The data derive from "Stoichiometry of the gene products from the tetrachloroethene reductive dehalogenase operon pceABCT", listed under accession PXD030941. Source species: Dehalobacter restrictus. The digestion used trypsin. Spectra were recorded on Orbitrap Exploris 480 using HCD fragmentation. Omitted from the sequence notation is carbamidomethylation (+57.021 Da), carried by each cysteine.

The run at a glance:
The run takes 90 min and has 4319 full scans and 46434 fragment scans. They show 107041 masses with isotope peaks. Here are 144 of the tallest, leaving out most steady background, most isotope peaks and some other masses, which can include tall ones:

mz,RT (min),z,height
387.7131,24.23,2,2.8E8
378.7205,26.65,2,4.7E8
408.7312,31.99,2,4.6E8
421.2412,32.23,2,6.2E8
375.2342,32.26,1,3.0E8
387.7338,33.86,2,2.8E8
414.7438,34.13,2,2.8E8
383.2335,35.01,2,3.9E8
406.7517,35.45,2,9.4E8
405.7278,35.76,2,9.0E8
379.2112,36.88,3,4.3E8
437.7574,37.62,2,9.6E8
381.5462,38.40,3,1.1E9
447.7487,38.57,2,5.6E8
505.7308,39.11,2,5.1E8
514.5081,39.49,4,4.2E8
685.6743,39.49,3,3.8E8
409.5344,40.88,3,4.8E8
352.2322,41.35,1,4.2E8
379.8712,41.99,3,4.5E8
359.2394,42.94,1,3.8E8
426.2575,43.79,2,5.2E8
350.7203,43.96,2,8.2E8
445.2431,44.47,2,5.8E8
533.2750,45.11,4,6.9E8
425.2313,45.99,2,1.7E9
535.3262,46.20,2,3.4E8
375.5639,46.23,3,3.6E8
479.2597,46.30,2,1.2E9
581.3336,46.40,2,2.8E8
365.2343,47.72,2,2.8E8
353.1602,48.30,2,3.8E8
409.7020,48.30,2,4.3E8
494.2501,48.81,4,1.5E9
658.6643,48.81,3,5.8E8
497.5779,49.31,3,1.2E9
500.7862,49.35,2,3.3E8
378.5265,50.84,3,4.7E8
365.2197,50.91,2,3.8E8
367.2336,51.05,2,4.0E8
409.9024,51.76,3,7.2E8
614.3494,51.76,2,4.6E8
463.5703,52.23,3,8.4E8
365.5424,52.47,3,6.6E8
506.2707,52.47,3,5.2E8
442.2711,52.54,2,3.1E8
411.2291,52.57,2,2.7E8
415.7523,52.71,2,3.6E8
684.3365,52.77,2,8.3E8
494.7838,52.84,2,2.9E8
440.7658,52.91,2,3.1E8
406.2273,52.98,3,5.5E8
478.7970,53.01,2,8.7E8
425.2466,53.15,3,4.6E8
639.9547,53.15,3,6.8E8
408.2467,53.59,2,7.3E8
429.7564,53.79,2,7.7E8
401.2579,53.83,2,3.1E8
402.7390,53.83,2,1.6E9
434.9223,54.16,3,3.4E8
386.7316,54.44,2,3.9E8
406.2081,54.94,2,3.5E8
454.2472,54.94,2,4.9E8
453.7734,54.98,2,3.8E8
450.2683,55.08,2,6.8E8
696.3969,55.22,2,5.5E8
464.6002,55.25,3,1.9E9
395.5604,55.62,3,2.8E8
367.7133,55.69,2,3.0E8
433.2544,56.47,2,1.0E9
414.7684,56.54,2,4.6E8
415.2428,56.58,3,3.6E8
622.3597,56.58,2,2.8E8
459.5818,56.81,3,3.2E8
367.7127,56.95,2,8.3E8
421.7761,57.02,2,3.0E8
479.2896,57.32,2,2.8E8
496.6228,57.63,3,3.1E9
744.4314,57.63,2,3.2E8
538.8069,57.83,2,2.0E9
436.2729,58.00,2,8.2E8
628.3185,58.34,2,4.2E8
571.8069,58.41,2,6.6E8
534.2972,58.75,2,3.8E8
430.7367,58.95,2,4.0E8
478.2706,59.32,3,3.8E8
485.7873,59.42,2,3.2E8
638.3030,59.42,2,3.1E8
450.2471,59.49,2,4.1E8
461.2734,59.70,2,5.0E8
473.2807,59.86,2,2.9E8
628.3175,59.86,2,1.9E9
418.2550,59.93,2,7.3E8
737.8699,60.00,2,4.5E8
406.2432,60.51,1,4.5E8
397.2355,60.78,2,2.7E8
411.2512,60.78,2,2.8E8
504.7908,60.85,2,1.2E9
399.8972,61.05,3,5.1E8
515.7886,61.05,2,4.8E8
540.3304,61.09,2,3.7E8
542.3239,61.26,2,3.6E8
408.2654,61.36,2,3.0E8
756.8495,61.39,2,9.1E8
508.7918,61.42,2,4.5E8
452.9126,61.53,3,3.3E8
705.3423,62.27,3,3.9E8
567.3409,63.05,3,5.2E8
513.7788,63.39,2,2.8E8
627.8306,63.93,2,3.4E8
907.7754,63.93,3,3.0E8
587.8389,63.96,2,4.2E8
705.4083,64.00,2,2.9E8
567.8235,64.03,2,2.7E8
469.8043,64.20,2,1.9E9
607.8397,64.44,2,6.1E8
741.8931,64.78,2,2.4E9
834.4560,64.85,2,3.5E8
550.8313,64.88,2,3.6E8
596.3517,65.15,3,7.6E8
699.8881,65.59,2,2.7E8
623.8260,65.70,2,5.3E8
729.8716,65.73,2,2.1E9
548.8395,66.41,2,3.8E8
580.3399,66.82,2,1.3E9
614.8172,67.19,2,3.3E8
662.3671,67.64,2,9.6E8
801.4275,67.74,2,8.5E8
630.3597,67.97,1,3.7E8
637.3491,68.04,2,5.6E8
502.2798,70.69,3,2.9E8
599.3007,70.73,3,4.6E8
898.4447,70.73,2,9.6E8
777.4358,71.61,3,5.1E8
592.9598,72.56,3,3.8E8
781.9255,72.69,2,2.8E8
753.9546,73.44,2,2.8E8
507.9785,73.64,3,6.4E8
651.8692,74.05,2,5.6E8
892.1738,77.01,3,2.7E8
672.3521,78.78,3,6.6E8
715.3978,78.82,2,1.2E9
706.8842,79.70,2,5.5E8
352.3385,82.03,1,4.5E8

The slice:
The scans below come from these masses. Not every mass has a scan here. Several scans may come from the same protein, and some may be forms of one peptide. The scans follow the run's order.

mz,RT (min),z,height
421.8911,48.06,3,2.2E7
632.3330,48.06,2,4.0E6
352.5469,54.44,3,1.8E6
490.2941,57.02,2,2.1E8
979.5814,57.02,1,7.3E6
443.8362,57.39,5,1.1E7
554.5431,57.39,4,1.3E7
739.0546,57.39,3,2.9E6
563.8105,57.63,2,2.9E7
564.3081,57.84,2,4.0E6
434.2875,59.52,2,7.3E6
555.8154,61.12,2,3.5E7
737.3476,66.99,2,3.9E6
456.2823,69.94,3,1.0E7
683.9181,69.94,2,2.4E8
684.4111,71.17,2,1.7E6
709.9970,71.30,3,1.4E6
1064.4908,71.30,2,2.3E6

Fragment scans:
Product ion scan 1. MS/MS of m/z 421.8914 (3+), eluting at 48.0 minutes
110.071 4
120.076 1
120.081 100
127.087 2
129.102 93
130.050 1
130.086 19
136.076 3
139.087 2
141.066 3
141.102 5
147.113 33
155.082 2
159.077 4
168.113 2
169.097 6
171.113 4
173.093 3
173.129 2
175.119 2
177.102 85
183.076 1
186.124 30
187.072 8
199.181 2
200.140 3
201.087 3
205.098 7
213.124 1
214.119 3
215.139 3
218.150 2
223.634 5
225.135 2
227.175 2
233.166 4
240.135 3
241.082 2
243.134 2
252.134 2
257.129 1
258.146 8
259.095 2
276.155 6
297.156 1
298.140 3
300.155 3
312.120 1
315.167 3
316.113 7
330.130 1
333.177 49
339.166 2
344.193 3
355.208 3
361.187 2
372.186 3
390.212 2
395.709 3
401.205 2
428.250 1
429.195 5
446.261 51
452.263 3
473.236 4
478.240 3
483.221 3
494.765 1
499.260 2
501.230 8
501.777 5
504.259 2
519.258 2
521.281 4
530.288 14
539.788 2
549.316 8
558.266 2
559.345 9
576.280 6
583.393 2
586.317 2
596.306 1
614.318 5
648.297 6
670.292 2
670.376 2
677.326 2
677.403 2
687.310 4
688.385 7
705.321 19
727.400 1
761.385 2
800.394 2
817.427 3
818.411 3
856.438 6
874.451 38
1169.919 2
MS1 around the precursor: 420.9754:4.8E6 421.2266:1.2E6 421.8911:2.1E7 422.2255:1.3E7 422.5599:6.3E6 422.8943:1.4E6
Candidates:
  GFGKGEEILGEK (confidence 99%)
Ion assignments: 120.081 -> immonium F | 129.102 -> y1-H2O+ | 130.086 -> y1-NH3+ | 147.113 -> y1+ | 159.077 -> GE-CO internal | 171.113 -> LG internal | 177.102 -> a2+ | 186.124 -> GK internal | 187.072 -> GE internal | 199.181 -> IL-CO internal | 205.098 -> b2+ | 215.139 -> EI-CO internal | 223.634 -> y4++ | 227.175 -> IL internal | 241.082 -> EE-H2O internal | 243.134 -> EI internal | 258.146 -> y2-H2O+ | 259.095 -> EE internal | 276.155 -> y2+ | 300.155 -> LGE internal | 315.167 -> y3-H2O+ | 316.113 -> GEE internal | 333.177 -> y3+ | 372.186 -> GKGE internal | 390.212 -> b4+ | 428.250 -> y4-H2O+ | 429.195 -> GEEI internal | 446.261 -> y4+ | 501.777 -> y9++ | 521.281 -> y10-H2O++ | 530.288 -> y10++ | 558.266 -> b6-H2O+ | 559.345 -> y5+ | 576.280 -> b6+ | 670.376 -> y6-H2O+ | 677.326 -> a7+ | 687.310 -> b7-H2O+ | 688.385 -> y6+ | 705.321 -> b7+ | 800.394 -> b8-H2O+ | 817.427 -> y7+ | 818.411 -> b8+ | 856.438 -> y8-H2O+ | 874.451 -> y8+
Likely also present: NVFIEAEEAKPPHAK/4 at m/z 420.72, with 214.119 -> b2+ | 218.150 -> y2+ | 355.208 -> y3+ | 361.187 -> b3+ | 452.263 -> y4+ | 549.316 -> y5+

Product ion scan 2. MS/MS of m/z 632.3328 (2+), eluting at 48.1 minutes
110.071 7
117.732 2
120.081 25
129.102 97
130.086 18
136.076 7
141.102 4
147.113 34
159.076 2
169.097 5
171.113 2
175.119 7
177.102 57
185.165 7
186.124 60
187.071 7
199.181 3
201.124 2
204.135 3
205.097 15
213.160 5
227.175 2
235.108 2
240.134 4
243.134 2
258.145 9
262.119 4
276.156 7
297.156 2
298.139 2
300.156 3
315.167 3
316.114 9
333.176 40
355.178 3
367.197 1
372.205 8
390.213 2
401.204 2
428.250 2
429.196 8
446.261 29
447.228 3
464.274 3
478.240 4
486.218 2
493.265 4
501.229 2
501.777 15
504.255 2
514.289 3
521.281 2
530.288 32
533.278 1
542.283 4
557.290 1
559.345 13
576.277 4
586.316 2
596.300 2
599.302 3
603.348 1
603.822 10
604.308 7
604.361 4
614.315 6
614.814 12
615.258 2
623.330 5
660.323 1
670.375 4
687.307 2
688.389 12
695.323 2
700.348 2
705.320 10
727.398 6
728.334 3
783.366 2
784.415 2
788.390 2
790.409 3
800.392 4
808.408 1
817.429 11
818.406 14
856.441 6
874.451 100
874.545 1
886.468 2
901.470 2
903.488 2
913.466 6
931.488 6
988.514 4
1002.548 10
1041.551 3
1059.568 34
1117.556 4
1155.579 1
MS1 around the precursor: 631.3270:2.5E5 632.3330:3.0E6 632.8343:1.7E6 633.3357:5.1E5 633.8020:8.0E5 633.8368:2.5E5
The same neutral mass as scan 1, in a different charge state and at about the same time. Recurring here: scan 1's y3+, y4+, y5+, y6+, y7+, y8+, y9++ and y10++.
Candidates:
  GFGKGEEILGEK (confidence 99%)
Ion assignments: 120.081 -> immonium F | 129.102 -> y1-H2O+ | 130.086 -> y1-NH3+ | 147.113 -> y1+ | 159.076 -> GE-CO internal | 171.113 -> LG internal | 177.102 -> a2+ | 186.124 -> GK internal | 187.071 -> GE internal | 199.181 -> IL-CO internal | 205.097 -> b2+ | 227.175 -> IL internal | 243.134 -> EI internal | 258.145 -> y2-H2O+ | 262.119 -> b3+ | 276.156 -> y2+ | 300.156 -> LGE internal | 315.167 -> y3-H2O+ | 316.114 -> GEE internal | 333.176 -> y3+ | 372.205 -> b4-H2O+ | 390.213 -> b4+ | 428.250 -> y4-H2O+ | 429.196 -> GEEI internal | 446.261 -> y4+ | 493.265 -> y9-NH3++ | 501.777 -> y9++ | 521.281 -> y10-H2O++ | 530.288 -> y10++ | 559.345 -> y5+ | 576.277 -> b6+ | 603.822 -> y11++ | 623.330 -> precursor-H2O++ | 670.375 -> y6-H2O+ | 687.307 -> b7-H2O+ | 688.389 -> y6+ | 705.320 -> b7+ | 790.409 -> a8+ | 800.392 -> b8-H2O+ | 817.429 -> y7+ | 818.406 -> b8+ | 856.441 -> y8-H2O+ | 874.451 -> y8+ | 903.488 -> a9+ | 931.488 -> b9+ | 988.514 -> b10+ | 1002.548 -> y9+ | 1041.551 -> y10-H2O+ | 1059.568 -> y10+ | 1117.556 -> b11+

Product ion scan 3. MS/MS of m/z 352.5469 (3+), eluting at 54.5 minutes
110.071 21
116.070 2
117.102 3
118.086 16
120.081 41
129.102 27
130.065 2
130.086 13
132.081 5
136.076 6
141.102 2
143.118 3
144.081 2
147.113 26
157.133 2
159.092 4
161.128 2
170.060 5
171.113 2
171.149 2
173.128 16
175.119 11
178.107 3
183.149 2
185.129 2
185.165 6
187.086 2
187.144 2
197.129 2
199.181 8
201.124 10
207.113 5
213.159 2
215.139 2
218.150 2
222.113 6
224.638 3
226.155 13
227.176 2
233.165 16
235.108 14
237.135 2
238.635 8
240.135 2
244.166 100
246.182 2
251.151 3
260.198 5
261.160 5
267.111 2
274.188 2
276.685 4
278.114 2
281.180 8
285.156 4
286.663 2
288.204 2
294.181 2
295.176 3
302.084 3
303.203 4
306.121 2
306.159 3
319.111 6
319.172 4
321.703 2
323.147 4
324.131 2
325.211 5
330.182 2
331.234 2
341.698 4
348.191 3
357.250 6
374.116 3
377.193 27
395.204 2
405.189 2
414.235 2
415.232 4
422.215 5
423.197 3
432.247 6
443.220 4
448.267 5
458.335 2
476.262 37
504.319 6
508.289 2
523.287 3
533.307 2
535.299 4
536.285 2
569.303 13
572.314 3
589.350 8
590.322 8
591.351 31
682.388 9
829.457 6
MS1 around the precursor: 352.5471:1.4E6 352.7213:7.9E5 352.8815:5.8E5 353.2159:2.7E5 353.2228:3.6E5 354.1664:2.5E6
Candidates:
  ILFLHEGVK (confidence 99%)
Ion assignments: 110.071 -> immonium H | 120.081 -> immonium F | 129.102 -> y1-H2O+ | 130.086 -> y1-NH3+ | 147.113 -> y1+ | 199.181 -> a2+ | 227.176 -> b2+ | 246.182 -> y2+ | 285.156 -> y5++ | 303.203 -> y3+ | 306.121 -> HEG-H2O internal | 324.131 -> HEG internal | 341.698 -> y6++ | 414.235 -> y4-H2O+ | 415.232 -> y7++ | 423.197 -> HEGV internal | 432.247 -> y4+ | 569.303 -> y5+ | 682.388 -> y6+ | 829.457 -> y7+

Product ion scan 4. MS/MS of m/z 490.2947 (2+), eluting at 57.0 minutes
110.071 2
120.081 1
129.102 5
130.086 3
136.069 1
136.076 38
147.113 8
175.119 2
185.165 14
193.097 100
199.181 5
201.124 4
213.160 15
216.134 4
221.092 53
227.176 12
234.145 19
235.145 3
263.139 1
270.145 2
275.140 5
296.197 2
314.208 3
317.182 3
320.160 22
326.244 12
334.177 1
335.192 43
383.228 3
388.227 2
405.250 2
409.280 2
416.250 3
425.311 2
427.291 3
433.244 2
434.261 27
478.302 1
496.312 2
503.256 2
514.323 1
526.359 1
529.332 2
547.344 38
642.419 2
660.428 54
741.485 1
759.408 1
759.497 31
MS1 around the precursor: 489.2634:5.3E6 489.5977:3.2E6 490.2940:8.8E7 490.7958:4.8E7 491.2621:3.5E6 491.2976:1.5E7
Candidates:
  GYVLLVTSK (confidence 99%)
Ion assignments: 129.102 -> y1-H2O+ | 130.086 -> y1-NH3+ | 136.076 -> immonium Y | 147.113 -> y1+ | 185.165 -> VL-CO internal | 193.097 -> a2+ | 199.181 -> LL-CO internal | 201.124 -> VT internal | 213.160 -> VL internal | 216.134 -> y2-H2O+ | 221.092 -> b2+ | 227.176 -> LL internal | 234.145 -> y2+ | 235.145 -> YV-CO internal | 263.139 -> YV internal | 296.197 -> LVT-H2O internal | 314.208 -> LVT internal | 317.182 -> y3-H2O+ | 320.160 -> b3+ | 326.244 -> VLL internal | 335.192 -> y3+ | 405.250 -> a4+ | 416.250 -> y4-H2O+ | 425.311 -> VLLV internal | 427.291 -> LLVT internal | 433.244 -> b4+ | 434.261 -> y4+ | 529.332 -> y5-H2O+ | 547.344 -> y5+ | 642.419 -> y6-H2O+ | 660.428 -> y6+ | 741.485 -> y7-H2O+ | 759.497 -> y7+

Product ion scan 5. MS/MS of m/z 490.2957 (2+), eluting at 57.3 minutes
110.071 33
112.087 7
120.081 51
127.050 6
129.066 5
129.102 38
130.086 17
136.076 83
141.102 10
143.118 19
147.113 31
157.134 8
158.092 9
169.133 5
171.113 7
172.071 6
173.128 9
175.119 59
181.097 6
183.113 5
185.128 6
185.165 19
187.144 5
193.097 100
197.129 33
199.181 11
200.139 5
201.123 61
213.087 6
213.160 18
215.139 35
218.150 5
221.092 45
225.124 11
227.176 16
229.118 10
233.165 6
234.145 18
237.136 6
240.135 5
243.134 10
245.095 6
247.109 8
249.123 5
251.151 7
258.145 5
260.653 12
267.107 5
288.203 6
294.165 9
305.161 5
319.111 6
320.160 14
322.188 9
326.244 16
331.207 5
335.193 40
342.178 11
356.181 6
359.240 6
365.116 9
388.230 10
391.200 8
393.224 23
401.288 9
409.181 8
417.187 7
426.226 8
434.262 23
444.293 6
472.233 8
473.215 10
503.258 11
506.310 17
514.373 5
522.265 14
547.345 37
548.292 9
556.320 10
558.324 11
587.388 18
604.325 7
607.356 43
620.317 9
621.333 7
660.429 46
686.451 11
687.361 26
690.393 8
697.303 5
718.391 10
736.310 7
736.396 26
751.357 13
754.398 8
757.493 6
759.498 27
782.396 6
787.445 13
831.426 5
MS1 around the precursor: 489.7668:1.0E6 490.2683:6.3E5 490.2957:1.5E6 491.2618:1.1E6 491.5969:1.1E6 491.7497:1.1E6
Same precursor as scan 4 and at about the same time. Shared peaks include scan 4's b3+, y1+, y2+, y3+, y4+, y5+, y6+ and y7+.
Candidates:
  GYVLLVTSK (confidence 99%)
Ion assignments: 129.102 -> y1-H2O+ | 130.086 -> y1-NH3+ | 136.076 -> immonium Y | 147.113 -> y1+ | 193.097 -> a2+ | 221.092 -> b2+ | 234.145 -> y2+ | 320.160 -> b3+ | 326.244 -> VLL internal | 335.193 -> y3+ | 434.262 -> y4+ | 547.345 -> y5+ | 660.429 -> y6+ | 759.498 -> y7+

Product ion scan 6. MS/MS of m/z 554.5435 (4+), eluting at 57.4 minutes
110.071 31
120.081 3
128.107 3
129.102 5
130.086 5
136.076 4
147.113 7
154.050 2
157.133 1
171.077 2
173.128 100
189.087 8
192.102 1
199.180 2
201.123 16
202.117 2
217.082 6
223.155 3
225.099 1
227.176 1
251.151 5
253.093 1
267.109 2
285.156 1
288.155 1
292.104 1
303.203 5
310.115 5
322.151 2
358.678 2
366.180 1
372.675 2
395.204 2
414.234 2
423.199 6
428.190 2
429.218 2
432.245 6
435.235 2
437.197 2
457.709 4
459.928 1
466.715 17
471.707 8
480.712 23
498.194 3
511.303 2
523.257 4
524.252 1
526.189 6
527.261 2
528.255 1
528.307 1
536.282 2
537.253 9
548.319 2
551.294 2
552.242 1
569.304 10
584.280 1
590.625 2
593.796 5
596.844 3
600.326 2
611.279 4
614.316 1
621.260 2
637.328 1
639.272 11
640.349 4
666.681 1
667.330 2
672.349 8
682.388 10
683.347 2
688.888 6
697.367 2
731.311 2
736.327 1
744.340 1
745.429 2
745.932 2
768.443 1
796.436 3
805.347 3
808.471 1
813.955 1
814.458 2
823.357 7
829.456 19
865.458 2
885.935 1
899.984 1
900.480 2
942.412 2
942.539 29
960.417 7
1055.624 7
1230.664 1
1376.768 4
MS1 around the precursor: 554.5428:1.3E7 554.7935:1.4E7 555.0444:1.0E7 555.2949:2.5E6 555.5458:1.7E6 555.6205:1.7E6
Compared with scan 3, the neutral mass is about 1159.53 Da heavier. Recurring here: scan 3's y1+, y3+, y4+, y5+, y5++, y6+ and y7+.
Candidates:
  SLSEGDHLPSHILFLHEGVK (confidence 99%)
Ion assignments: 110.071 -> immonium H | 120.081 -> immonium F | 129.102 -> y1-H2O+ | 130.086 -> y1-NH3+ | 147.113 -> y1+ | 173.128 -> a2+ | 189.087 -> SE-CO internal | 199.180 -> IL-CO internal | 201.123 -> b2+ | 217.082 -> SE internal | 223.155 -> HL-CO internal | 225.099 -> SH internal | 227.176 -> IL internal | 251.151 -> HL internal | 253.093 -> DH internal | 267.109 -> HE internal | 285.156 -> y5++ | 288.155 -> b3+ | 303.203 -> y3+ | 310.115 -> GDH internal | 322.151 -> PSH internal | 366.180 -> DHL internal | 414.234 -> y4-H2O+ | 423.199 -> GDHL internal | 432.245 -> y4+ | 435.235 -> HLPS internal | 511.303 -> HILF internal | 527.261 -> FLHE internal | 548.319 -> PSHIL internal | 551.294 -> y5-H2O+ | 569.304 -> y5+ | 596.844 -> y10++ | 600.326 -> y16+++ | 672.349 -> y18+++ | 682.388 -> y6+ | 688.888 -> y12++ | 745.429 -> y13++ | 745.932 -> y13++ isotope | 813.955 -> y14++ | 814.458 -> y14++ isotope | 829.456 -> y7+ | 899.984 -> y16++ | 900.480 -> y16++ isotope | 942.539 -> y8+ | 1055.624 -> y9+ | 1376.768 -> y12+

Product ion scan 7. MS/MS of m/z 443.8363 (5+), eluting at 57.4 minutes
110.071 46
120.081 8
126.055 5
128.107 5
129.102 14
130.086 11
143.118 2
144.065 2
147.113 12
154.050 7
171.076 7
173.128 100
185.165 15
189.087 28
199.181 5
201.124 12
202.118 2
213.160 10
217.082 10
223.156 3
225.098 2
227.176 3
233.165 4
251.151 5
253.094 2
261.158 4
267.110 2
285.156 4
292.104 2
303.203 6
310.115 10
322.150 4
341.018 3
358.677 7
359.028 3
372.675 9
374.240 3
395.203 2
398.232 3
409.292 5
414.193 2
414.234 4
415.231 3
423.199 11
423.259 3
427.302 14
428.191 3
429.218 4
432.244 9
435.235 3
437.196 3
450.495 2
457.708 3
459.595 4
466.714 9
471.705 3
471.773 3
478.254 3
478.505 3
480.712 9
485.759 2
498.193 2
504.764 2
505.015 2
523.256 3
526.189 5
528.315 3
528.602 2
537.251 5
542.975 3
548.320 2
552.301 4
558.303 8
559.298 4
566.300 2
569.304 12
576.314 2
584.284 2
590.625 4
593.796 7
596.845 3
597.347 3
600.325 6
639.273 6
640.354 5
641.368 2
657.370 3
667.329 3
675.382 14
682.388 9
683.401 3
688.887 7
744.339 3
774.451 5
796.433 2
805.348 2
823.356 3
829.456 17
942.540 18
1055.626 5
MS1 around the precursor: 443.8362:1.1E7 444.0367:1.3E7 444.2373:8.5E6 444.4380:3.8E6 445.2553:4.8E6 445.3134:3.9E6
The same neutral mass as scan 6, in a different charge state and at about the same time. Recurring here: that scan's y5++, y6+, y7+, y8+, y9+, y10++, y12++ and y16+++.
Candidates:
  SLSEGDHLPSHILFLHEGVK (confidence 99%)
Ion assignments: 110.071 -> immonium H | 120.081 -> immonium F | 129.102 -> y1-H2O+ | 130.086 -> y1-NH3+ | 147.113 -> y1+ | 173.128 -> a2+ | 189.087 -> SE-CO internal | 199.181 -> IL-CO internal | 201.124 -> b2+ | 217.082 -> SE internal | 223.156 -> HL-CO internal | 225.098 -> SH internal | 227.176 -> IL internal | 233.165 -> LF-CO internal | 251.151 -> HL internal | 253.094 -> DH internal | 261.158 -> LF internal | 267.110 -> HE internal | 285.156 -> y5++ | 303.203 -> y3+ | 310.115 -> GDH internal | 322.150 -> PSH internal | 398.232 -> y10+++ | 414.234 -> y4-H2O+ | 415.231 -> y7++ | 423.199 -> GDHL internal | 432.244 -> y4+ | 435.235 -> HLPS internal | 459.595 -> y12+++ | 471.773 -> y8++ | 528.315 -> y9++ | 542.975 -> y14+++ | 548.320 -> PSHIL internal | 569.304 -> y5+ | 596.845 -> y10++ | 597.347 -> y10++ isotope | 600.325 -> y16+++ | 682.388 -> y6+ | 688.887 -> y12++ | 829.456 -> y7+ | 942.540 -> y8+ | 1055.626 -> y9+

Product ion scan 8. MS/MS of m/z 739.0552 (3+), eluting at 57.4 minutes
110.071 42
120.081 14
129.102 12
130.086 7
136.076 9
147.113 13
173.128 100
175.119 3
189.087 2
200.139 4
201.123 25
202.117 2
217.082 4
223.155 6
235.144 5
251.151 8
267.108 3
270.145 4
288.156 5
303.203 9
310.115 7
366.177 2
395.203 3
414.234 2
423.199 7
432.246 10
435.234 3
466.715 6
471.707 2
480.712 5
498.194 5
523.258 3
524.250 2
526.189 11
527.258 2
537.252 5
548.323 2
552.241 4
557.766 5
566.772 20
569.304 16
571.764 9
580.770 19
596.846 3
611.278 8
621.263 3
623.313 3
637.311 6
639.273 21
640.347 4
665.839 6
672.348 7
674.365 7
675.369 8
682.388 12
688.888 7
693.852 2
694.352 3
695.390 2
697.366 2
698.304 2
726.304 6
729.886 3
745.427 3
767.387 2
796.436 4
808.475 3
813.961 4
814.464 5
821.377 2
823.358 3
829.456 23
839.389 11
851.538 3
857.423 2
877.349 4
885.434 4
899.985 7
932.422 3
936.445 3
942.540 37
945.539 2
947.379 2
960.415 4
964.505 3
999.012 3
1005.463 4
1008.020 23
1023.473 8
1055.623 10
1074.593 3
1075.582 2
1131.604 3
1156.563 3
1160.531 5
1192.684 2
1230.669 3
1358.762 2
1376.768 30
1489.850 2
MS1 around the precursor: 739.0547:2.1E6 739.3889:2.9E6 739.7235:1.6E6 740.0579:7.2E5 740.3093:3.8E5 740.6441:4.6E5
The same neutral mass as scan 6, at another charge and at about the same time. Recurring here: scan 6's y9+, y10++, y12+, y12++, y13++, y14++, y16++ and y18+++.
Candidates:
  SLSEGDHLPSHILFLHEGVK (confidence 99%)
Ion assignments: 110.071 -> immonium H | 120.081 -> immonium F | 129.102 -> y1-H2O+ | 130.086 -> y1-NH3+ | 147.113 -> y1+ | 173.128 -> a2+ | 189.087 -> SE-CO internal | 201.123 -> b2+ | 217.082 -> SE internal | 223.155 -> HL-CO internal | 251.151 -> HL internal | 267.108 -> HE internal | 270.145 -> b3-H2O+ | 288.156 -> b3+ | 303.203 -> y3+ | 310.115 -> GDH internal | 366.177 -> DHL internal | 414.234 -> y4-H2O+ | 423.199 -> GDHL internal | 432.246 -> y4+ | 435.234 -> HLPS internal | 527.258 -> FLHE internal | 548.323 -> PSHIL internal | 569.304 -> y5+ | 571.764 -> b11-H2O++ | 580.770 -> b11++ | 596.846 -> y10++ | 637.311 -> b12++ | 672.348 -> y18+++ | 682.388 -> y6+ | 688.888 -> y12++ | 693.852 -> b13++ | 694.352 -> b13++ isotope | 695.390 -> PSHILF internal | 726.304 -> b7+ | 745.427 -> y13++ | 767.387 -> b14++ | 813.961 -> y14++ | 814.464 -> y14++ isotope | 821.377 -> b8-H2O+ | 829.456 -> y7+ | 839.389 -> b8+ | 899.985 -> y16++ | 936.445 -> b9+ | 942.540 -> y8+ | 964.505 -> y17++ | 999.012 -> y18-H2O++ | 1005.463 -> b10-H2O+ | 1008.020 -> y18++ | 1023.473 -> b10+ | 1055.623 -> y9+ | 1160.531 -> b11+ | 1192.684 -> y10+ | 1358.762 -> y12-H2O+ | 1376.768 -> y12+ | 1489.850 -> y13+

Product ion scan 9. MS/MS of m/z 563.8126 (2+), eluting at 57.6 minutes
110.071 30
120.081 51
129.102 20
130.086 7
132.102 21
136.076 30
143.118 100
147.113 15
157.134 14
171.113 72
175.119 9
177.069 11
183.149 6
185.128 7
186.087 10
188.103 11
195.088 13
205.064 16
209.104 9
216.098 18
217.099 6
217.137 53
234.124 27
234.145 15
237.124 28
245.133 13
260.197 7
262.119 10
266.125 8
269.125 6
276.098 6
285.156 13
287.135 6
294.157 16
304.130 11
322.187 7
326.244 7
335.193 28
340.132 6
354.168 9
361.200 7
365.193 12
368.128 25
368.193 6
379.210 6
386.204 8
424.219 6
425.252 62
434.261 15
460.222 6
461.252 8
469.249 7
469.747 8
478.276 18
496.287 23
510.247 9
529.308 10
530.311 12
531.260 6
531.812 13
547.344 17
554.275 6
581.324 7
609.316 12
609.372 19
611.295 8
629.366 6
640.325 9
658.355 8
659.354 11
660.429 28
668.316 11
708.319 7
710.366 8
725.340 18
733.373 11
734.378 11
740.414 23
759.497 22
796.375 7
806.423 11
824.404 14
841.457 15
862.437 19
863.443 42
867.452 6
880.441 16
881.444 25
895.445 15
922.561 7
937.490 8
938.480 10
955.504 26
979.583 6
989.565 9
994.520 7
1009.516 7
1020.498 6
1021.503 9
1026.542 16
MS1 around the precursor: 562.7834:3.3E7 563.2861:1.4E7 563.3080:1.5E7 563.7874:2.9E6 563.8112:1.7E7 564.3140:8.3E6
Against scan 5, the neutral mass is about 147.03 Da heavier. The peaks in common include scan 5's y1+, y2+, y3+, y4+, y5+, y6+ and y7+. Moved by the same mass: that scan's b2+ to 368.128 (b3+ here).
Candidates:
  M(ox)GYVLLVTSK (confidence 99%)
Ion assignments: 129.102 -> y1-H2O+ | 130.086 -> y1-NH3+ | 136.076 -> immonium Y | 147.113 -> y1+ | 177.069 -> a2+ | 205.064 -> b2+ | 234.145 -> y2+ | 304.130 -> b3-CH4SO+ | 335.193 -> y3+ | 340.132 -> a3+ | 368.128 -> b3+ | 434.261 -> y4+ | 531.812 -> precursor-CH4SO++ | 547.344 -> y5+ | 629.366 -> b6-CH4SO+ | 660.429 -> y6+ | 759.497 -> y7+ | 922.561 -> y8+ | 979.583 -> y9+

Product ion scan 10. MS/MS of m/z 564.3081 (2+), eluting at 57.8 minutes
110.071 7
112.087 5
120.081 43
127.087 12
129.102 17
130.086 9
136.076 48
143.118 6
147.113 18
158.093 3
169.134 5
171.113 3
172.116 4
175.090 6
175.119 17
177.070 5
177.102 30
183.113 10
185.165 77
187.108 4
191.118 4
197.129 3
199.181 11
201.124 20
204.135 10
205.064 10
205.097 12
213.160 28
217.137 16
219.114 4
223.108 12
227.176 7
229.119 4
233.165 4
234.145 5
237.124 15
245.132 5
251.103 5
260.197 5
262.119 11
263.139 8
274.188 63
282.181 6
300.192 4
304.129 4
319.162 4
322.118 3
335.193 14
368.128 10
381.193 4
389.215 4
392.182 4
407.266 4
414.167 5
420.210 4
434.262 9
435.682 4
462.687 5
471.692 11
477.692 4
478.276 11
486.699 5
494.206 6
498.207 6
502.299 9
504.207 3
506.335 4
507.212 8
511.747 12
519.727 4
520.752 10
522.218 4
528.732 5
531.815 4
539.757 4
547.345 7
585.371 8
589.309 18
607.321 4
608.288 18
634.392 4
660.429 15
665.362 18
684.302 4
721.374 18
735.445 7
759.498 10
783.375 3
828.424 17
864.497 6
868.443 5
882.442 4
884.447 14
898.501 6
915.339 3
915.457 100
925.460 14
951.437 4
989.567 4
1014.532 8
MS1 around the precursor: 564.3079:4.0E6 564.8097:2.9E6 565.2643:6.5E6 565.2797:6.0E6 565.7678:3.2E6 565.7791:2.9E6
Candidates:
  M(ox)GYVLLVTSK selected as M+1 (confidence 90%)
Ion assignments: 129.102 -> y1-H2O+ | 130.086 -> y1-NH3+ | 136.076 -> immonium Y | 147.113 -> y1+ | 177.070 -> a2+ | 205.064 -> b2+ | 234.145 -> y2+ | 304.129 -> b3-CH4SO+ | 335.193 -> y3+ | 368.128 -> b3+ | 434.262 -> y4+ | 531.815 -> precursor-CH4SO++ | 547.345 -> y5+ | 660.429 -> y6+ | 759.498 -> y7+

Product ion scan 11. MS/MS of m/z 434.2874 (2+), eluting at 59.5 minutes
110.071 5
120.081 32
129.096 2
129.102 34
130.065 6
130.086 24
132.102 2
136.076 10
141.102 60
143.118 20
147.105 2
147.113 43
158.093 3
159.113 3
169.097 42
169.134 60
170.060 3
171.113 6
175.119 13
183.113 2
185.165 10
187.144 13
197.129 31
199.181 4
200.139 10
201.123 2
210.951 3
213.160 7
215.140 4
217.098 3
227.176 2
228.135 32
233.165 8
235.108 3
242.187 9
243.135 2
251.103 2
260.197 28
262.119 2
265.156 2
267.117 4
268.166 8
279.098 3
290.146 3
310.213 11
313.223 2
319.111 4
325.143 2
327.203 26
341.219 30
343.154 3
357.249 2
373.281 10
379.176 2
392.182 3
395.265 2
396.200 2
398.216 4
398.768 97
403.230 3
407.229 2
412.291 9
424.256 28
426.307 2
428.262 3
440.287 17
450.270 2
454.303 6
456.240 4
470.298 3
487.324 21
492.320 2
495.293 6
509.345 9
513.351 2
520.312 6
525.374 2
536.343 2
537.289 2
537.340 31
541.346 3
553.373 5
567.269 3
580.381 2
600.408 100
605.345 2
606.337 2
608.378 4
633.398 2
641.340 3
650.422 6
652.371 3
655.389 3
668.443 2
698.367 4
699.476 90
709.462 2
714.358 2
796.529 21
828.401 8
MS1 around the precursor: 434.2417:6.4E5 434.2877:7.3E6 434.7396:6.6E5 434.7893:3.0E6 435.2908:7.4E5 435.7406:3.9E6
Candidates:
  APVLNILK (confidence 99%)
Ion assignments: 129.102 -> y1-H2O+ | 130.086 -> y1-NH3+ | 141.102 -> a2+ | 147.113 -> y1+ | 169.097 -> b2+ | 169.134 -> PV-CO internal | 185.165 -> VL-CO internal | 197.129 -> PV internal | 199.181 -> IL-CO internal | 200.139 -> LN-CO internal | 213.160 -> VL internal | 227.176 -> IL internal | 228.135 -> LN internal | 242.187 -> y2-H2O+ | 260.197 -> y2+ | 268.166 -> b3+ | 310.213 -> PVL internal | 327.203 -> VLN internal | 341.219 -> LNI internal | 373.281 -> y3+ | 398.768 -> y7++ | 424.256 -> PVLN internal | 440.287 -> VLNI internal | 454.303 -> LNIL internal | 470.298 -> y4-NH3+ | 487.324 -> y4+ | 495.293 -> b5+ | 537.340 -> PVLNI internal | 580.381 -> a6+ | 600.408 -> y5+ | 608.378 -> b6+ | 650.422 -> PVLNIL internal | 699.476 -> y6+ | 796.529 -> y7+

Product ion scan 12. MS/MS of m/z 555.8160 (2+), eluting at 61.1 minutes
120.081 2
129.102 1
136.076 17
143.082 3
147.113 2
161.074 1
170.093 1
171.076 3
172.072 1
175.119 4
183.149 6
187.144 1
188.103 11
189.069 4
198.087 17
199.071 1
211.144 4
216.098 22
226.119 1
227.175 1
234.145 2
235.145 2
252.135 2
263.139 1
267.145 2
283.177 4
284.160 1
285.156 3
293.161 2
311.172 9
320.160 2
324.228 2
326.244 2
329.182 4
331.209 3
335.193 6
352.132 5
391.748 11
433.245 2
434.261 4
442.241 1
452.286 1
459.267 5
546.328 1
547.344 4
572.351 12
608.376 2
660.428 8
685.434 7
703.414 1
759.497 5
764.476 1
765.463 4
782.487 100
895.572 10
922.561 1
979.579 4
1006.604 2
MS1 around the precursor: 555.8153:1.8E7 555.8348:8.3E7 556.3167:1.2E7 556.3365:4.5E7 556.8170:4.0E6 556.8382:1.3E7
Relative to scan 9, this peptide measures about 15.99 Da lighter. The peaks in common include that scan's y2+, y3+, y4+, y5+, y6+, y7+, y8+ and y9+. Moved by the same mass: scan 9's b2+ to 189.069, b3+ to 352.132.
Candidates:
  MGYVLLVTSK (confidence 99%)
Ion assignments: 129.102 -> y1-H2O+ | 136.076 -> immonium Y | 147.113 -> y1+ | 161.074 -> a2+ | 189.069 -> b2+ | 234.145 -> y2+ | 335.193 -> y3+ | 352.132 -> b3+ | 434.261 -> y4+ | 547.344 -> y5+ | 660.428 -> y6+ | 759.497 -> y7+ | 922.561 -> y8+ | 979.579 -> y9+

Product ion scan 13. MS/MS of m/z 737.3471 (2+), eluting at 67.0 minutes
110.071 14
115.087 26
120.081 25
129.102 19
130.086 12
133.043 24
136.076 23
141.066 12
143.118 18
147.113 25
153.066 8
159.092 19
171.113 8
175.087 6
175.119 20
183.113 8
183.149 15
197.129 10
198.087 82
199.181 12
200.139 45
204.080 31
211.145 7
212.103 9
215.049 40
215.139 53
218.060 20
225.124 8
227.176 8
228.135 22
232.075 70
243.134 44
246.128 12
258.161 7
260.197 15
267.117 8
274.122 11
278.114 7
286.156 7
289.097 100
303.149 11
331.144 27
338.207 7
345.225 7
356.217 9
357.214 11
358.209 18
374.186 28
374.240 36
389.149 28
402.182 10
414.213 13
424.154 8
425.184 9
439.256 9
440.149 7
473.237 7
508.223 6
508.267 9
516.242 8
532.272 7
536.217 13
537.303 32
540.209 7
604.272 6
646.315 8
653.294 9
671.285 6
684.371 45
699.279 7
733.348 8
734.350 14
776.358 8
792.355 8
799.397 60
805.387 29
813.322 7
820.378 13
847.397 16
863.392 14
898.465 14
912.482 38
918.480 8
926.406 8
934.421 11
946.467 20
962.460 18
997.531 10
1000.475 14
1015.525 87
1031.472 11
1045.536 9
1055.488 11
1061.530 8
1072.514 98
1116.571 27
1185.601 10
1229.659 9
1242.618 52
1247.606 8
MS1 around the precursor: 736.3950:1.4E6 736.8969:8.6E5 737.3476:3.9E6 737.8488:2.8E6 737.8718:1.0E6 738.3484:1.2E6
Candidates:
  ACGICLDFYNLK (confidence 99%)
Ion assignments: 120.081 -> immonium F | 129.102 -> y1-H2O+ | 130.086 -> y1-NH3+ | 133.043 -> immonium C(cam) | 136.076 -> immonium Y | 147.113 -> y1+ | 204.080 -> a2+ | 232.075 -> b2+ | 260.197 -> y2+ | 289.097 -> b3+ | 331.144 -> CGI internal | 357.214 -> y3-NH3+ | 374.186 -> a4+ | 374.240 -> y3+ | 389.149 -> CLD internal | 402.182 -> b4+ | 425.184 -> FYN internal | 536.217 -> CLDF internal | 537.303 -> y4+ | 540.209 -> DFYN internal | 684.371 -> y5+ | 799.397 -> y6+ | 912.482 -> y7+ | 1055.488 -> y8-NH3+ | 1072.514 -> y8+ | 1185.601 -> y9+ | 1242.618 -> y10+

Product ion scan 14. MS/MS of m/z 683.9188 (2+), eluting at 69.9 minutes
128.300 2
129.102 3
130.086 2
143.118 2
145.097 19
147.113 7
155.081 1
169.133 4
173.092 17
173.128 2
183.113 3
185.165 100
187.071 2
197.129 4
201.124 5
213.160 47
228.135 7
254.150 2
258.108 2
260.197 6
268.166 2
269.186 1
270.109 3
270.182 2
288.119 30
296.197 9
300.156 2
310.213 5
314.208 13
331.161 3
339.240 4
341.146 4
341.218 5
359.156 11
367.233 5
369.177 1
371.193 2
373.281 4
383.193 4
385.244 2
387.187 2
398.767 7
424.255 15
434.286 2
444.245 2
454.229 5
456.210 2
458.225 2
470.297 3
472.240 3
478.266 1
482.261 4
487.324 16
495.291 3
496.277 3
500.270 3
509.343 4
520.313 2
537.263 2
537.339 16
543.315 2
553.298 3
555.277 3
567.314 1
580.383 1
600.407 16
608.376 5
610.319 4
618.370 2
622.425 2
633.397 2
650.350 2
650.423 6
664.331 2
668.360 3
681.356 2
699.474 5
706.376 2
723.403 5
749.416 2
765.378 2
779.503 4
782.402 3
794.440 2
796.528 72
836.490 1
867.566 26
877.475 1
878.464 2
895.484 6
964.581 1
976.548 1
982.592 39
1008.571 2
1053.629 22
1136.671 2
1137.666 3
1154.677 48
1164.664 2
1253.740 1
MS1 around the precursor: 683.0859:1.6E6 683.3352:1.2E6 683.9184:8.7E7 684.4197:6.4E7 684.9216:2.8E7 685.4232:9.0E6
Relative to scan 11, this peptide measures about 499.26 Da heavier. Shared peaks include scan 11's y1+, y2+, y3+, y4+, y5+, y6+, y7+ and y7++. Shifted by that mass: scan 11's b2+ to 668.360 (b7+ here).
Candidates:
  LVTADAPVLNILK (confidence 99%)
Ion assignments: 129.102 -> y1-H2O+ | 130.086 -> y1-NH3+ | 145.097 -> TA-CO internal | 147.113 -> y1+ | 155.081 -> TA-H2O internal | 169.133 -> PV-CO internal | 173.092 -> TA internal | 173.128 -> VT-CO internal | 183.113 -> VT-H2O internal | 185.165 -> a2+ | 187.071 -> AD internal | 197.129 -> PV internal | 201.124 -> VT internal | 213.160 -> b2+ | 228.135 -> LN internal | 258.108 -> ADA internal | 260.197 -> y2+ | 268.166 -> APV internal | 270.109 -> TAD-H2O internal | 288.119 -> TAD internal | 296.197 -> b3-H2O+ | 310.213 -> PVL internal | 314.208 -> b3+ | 341.218 -> LNI internal | 359.156 -> TADA internal | 367.233 -> b4-H2O+ | 373.281 -> y3+ | 383.193 -> DAPV internal | 385.244 -> b4+ | 387.187 -> VTAD internal | 398.767 -> y7++ | 424.255 -> PVLN internal | 434.286 -> y8++ | 470.297 -> y4-NH3+ | 482.261 -> b5-H2O+ | 487.324 -> y4+ | 500.270 -> b5+ | 537.339 -> PVLNI internal | 553.298 -> b6-H2O+ | 600.407 -> y5+ | 618.370 -> y12-H2O++ | 650.350 -> b7-H2O+ | 650.423 -> PVLNIL internal | 668.360 -> b7+ | 699.474 -> y6+ | 749.416 -> b8-H2O+ | 779.503 -> y7-NH3+ | 796.528 -> y7+ | 867.566 -> y8+ | 964.581 -> y9-H2O+ | 976.548 -> b10-H2O+ | 982.592 -> y9+ | 1053.629 -> y10+ | 1136.671 -> y11-H2O+ | 1154.677 -> y11+ | 1253.740 -> y12+

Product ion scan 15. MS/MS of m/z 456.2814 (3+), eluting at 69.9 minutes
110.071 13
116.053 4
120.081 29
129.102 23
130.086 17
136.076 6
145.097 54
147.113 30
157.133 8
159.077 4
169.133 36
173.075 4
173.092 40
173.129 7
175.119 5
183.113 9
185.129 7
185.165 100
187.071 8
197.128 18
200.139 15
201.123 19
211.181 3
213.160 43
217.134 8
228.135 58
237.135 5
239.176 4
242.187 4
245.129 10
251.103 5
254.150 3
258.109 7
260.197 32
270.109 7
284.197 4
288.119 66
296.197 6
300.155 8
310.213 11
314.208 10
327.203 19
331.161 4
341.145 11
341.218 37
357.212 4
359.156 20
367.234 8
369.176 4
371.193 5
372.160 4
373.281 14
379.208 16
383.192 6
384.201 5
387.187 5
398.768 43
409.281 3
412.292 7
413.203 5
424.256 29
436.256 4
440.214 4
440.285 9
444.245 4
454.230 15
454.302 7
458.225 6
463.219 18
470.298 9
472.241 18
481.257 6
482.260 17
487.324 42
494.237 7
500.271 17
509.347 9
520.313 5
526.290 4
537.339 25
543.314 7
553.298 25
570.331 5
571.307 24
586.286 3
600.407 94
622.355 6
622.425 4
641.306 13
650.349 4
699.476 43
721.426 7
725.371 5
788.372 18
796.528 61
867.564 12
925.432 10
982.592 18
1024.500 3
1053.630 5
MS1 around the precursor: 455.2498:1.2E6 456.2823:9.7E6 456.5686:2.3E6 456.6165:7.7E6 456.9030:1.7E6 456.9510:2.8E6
The same neutral mass as scan 14, in a different charge state and at about the same time. The peaks in common include scan 14's y4+, y5+, y6+, y7+, y7++, y8+, y9+ and y10+.
Candidates:
  LVTADAPVLNILK (confidence 99%)
Ion assignments: 129.102 -> y1-H2O+ | 130.086 -> y1-NH3+ | 145.097 -> TA-CO internal | 147.113 -> y1+ | 159.077 -> AD-CO internal | 173.092 -> TA internal | 173.129 -> VT-CO internal | 183.113 -> VT-H2O internal | 185.165 -> a2+ | 187.071 -> AD internal | 200.139 -> LN-CO internal | 201.123 -> VT internal | 213.160 -> b2+ | 228.135 -> LN internal | 242.187 -> y2-H2O+ | 258.109 -> ADA internal | 260.197 -> y2+ | 270.109 -> TAD-H2O internal | 288.119 -> TAD internal | 296.197 -> b3-H2O+ | 310.213 -> PVL internal | 314.208 -> b3+ | 327.203 -> VLN internal | 341.218 -> LNI internal | 359.156 -> TADA internal | 367.234 -> b4-H2O+ | 373.281 -> y3+ | 383.192 -> DAPV internal | 387.187 -> VTAD internal | 398.768 -> y7++ | 424.256 -> PVLN internal | 440.285 -> VLNI internal | 454.302 -> LNIL internal | 470.298 -> y4-NH3+ | 482.260 -> b5-H2O+ | 487.324 -> y4+ | 500.271 -> b5+ | 537.339 -> PVLNI internal | 543.314 -> a6+ | 553.298 -> b6-H2O+ | 571.307 -> b6+ | 600.407 -> y5+ | 650.349 -> b7-H2O+ | 699.476 -> y6+ | 796.528 -> y7+ | 867.564 -> y8+ | 982.592 -> y9+ | 1053.630 -> y10+
Likely also present: VPFVHFFDGFR/3 at m/z 456.57, with 175.119 -> y1+ | 197.128 -> b2+ | 379.208 -> y3+ | 494.237 -> y4+ | 641.306 -> y5+ | 788.372 -> y6+ | 925.432 -> y7+ | 1024.500 -> y8+

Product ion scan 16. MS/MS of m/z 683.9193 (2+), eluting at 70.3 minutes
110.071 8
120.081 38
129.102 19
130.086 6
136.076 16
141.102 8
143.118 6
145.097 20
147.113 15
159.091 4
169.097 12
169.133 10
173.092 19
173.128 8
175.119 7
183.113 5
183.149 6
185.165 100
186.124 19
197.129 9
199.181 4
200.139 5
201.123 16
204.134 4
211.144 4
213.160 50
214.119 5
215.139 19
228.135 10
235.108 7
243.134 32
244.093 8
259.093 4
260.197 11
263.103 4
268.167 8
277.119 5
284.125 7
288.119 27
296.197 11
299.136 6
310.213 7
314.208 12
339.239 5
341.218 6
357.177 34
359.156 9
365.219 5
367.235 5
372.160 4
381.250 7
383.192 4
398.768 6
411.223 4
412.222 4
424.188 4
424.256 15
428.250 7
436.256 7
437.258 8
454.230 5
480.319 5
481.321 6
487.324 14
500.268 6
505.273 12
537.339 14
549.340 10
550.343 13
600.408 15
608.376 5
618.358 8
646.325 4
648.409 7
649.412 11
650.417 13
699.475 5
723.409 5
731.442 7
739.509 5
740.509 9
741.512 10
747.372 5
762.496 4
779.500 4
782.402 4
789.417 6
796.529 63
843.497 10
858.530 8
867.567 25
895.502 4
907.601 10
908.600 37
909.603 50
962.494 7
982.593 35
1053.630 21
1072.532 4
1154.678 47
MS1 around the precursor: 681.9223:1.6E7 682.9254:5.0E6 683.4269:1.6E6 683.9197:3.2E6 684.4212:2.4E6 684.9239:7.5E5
Same precursor as scan 14 and at about the same time. Shared peaks include scan 14's y5+, y6+, y7+, y7++, y8+, y9+, y10+ and y11+.
Candidates:
  LVTADAPVLNILK (confidence 99%)
Ion assignments: 129.102 -> y1-H2O+ | 130.086 -> y1-NH3+ | 147.113 -> y1+ | 185.165 -> a2+ | 213.160 -> b2+ | 260.197 -> y2+ | 268.167 -> APV internal | 284.125 -> DAP internal | 288.119 -> TAD internal | 296.197 -> b3-H2O+ | 310.213 -> PVL internal | 314.208 -> b3+ | 341.218 -> LNI internal | 359.156 -> TADA internal | 367.235 -> b4-H2O+ | 381.250 -> APVL internal | 383.192 -> DAPV internal | 398.768 -> y7++ | 424.256 -> PVLN internal | 487.324 -> y4+ | 500.268 -> b5+ | 537.339 -> PVLNI internal | 600.408 -> y5+ | 699.475 -> y6+ | 779.500 -> y7-NH3+ | 796.529 -> y7+ | 867.567 -> y8+ | 982.593 -> y9+ | 1053.630 -> y10+ | 1154.678 -> y11+

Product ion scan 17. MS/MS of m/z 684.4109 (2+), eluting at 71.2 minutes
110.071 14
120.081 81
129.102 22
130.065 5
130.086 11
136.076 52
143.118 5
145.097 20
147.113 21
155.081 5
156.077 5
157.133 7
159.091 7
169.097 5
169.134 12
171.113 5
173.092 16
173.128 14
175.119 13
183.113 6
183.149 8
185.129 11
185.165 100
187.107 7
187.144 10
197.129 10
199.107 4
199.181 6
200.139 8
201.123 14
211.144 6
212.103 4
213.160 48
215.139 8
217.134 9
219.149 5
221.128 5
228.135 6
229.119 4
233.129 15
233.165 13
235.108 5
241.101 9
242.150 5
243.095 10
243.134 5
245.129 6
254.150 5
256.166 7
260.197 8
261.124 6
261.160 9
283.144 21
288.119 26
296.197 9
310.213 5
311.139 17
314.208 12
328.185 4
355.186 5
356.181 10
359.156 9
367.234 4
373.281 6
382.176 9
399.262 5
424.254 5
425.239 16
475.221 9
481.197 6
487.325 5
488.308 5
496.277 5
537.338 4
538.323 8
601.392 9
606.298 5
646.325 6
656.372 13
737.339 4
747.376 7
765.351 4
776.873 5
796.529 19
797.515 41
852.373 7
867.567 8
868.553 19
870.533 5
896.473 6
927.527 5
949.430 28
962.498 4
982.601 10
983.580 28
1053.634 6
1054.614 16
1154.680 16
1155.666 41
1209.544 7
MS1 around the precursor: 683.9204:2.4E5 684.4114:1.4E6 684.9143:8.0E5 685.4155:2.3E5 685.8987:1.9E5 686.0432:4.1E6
Against scan 16, this peptide measures about 0.98 Da heavier. Recurring here: scan 16's b2+, b3+, y1+ and y2+. Shifted by that mass, divided by the ion's charge: that scan's y4+ to 488.308, y5+ to 601.392, y7+ to 797.515, y7++ to 399.262, y8+ to 868.553.
Candidates:
  LVTADAPVLN(deam)ILK (confidence 95%)
Ion assignments: 129.102 -> y1-H2O+ | 130.086 -> y1-NH3+ | 147.113 -> y1+ | 185.165 -> a2+ | 213.160 -> b2+ | 260.197 -> y2+ | 288.119 -> TAD internal | 296.197 -> b3-H2O+ | 310.213 -> PVL internal | 314.208 -> b3+ | 328.185 -> VLN(deam) internal | 359.156 -> TADA internal | 367.234 -> b4-H2O+ | 373.281 -> y3+ | 399.262 -> y7++ | 425.239 -> PVLN(deam) internal | 488.308 -> y4+ | 538.323 -> PVLN(deam)I internal | 601.392 -> y5+ | 797.515 -> y7+ | 868.553 -> y8+ | 983.580 -> y9+ | 1054.614 -> y10+ | 1155.666 -> y11+

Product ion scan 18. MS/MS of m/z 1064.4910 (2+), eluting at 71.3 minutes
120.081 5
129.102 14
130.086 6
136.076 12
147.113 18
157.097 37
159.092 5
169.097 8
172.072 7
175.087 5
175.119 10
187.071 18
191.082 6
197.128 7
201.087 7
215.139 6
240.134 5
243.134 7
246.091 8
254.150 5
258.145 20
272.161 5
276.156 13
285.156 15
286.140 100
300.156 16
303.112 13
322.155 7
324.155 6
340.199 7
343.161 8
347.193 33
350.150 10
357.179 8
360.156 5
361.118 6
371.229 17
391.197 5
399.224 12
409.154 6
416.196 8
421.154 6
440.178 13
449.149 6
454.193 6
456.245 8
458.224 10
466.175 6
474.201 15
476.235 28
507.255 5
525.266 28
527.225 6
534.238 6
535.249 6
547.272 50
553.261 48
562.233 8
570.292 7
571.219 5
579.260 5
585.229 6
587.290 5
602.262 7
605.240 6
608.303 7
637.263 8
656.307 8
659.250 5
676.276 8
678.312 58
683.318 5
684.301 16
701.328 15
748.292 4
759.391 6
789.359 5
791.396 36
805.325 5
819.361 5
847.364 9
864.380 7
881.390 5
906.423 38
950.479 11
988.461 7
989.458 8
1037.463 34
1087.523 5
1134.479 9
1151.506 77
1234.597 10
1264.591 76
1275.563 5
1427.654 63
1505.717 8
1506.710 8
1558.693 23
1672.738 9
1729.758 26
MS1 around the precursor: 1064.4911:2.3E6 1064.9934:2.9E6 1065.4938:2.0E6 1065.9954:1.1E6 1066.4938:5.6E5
Candidates:
  VGEIGNMYLNMDIMAEAEK (confidence 99%)
Ion assignments: 129.102 -> a2+ | 130.086 -> y1-NH3+ | 136.076 -> immonium Y | 147.113 -> y1+ | 157.097 -> b2+ | 172.072 -> GN internal | 187.071 -> GE internal | 201.087 -> AE internal | 215.139 -> EI-CO internal | 243.134 -> EI internal | 246.091 -> NM internal | 258.145 -> a3+ | 276.156 -> y2+ | 285.156 -> IGN internal | 286.140 -> b3+ | 300.156 -> GEI internal | 303.112 -> GNM internal | 347.193 -> y3+ | 357.179 -> GEIG internal | 360.156 -> MDI internal | 361.118 -> NMD internal | 371.229 -> a4+ | 391.197 -> YLN internal | 399.224 -> b4+ | 409.154 -> NMY internal | 416.196 -> IGNM internal | 456.245 -> b5+ | 458.224 -> y4-H2O+ | 466.175 -> GNMY internal | 474.201 -> LNMD internal | 476.235 -> y4+ | 547.272 -> y5+ | 553.261 -> b6-NH3+ | 570.292 -> b6+ | 678.312 -> y6+ | 683.318 -> b7-H2O+ | 684.301 -> b7-NH3+ | 701.328 -> b7+ | 791.396 -> y7+ | 847.364 -> b8-NH3+ | 906.423 -> y8+ | 1037.463 -> y9+ | 1134.479 -> y10-NH3+ | 1151.506 -> y10+ | 1264.591 -> y11+ | 1427.654 -> y12+ | 1558.693 -> y13+ | 1672.738 -> y14+ | 1729.758 -> y15+

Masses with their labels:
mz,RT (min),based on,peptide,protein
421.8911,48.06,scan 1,GFGKGEEILGEK,yedF
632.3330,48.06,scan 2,GFGKGEEILGEK,yedF
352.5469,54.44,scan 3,ILFLHEGVK,yedF
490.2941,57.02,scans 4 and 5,GYVLLVTSK,yedF
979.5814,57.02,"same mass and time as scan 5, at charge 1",GYVLLVTSK,yedF
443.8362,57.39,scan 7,SLSEGDHLPSHILFLHEGVK,yedF
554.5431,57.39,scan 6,SLSEGDHLPSHILFLHEGVK,yedF
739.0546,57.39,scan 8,SLSEGDHLPSHILFLHEGVK,yedF
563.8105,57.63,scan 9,M(ox)GYVLLVTSK,yedF
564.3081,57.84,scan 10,M(ox)GYVLLVTSK selected as M+1,yedF
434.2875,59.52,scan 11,APVLNILK,yedF
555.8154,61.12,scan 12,MGYVLLVTSK,yedF
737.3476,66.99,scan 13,ACGICLDFYNLK,yedF
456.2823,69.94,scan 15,LVTADAPVLNILK,yedF
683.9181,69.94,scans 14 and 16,LVTADAPVLNILK,yedF
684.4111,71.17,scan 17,LVTADAPVLN(deam)ILK,yedF
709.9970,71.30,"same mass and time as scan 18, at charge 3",VGEIGNMYLNMDIMAEAEK,yedF
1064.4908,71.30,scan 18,VGEIGNMYLNMDIMAEAEK,yedF

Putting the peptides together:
- Scans 1, 2, 3, 4, 5, 6, 7, 8, 9, 10, 11, 12, 13, 14, 15, 16, 17 and 18: 9 peptides of Sulfurtransferase-like selenium metabolism protein YedF (yedF, A0A857DJA3). These scans cover residues 1-22, 30-62, 73-84 and 89-107 of its 112 residues.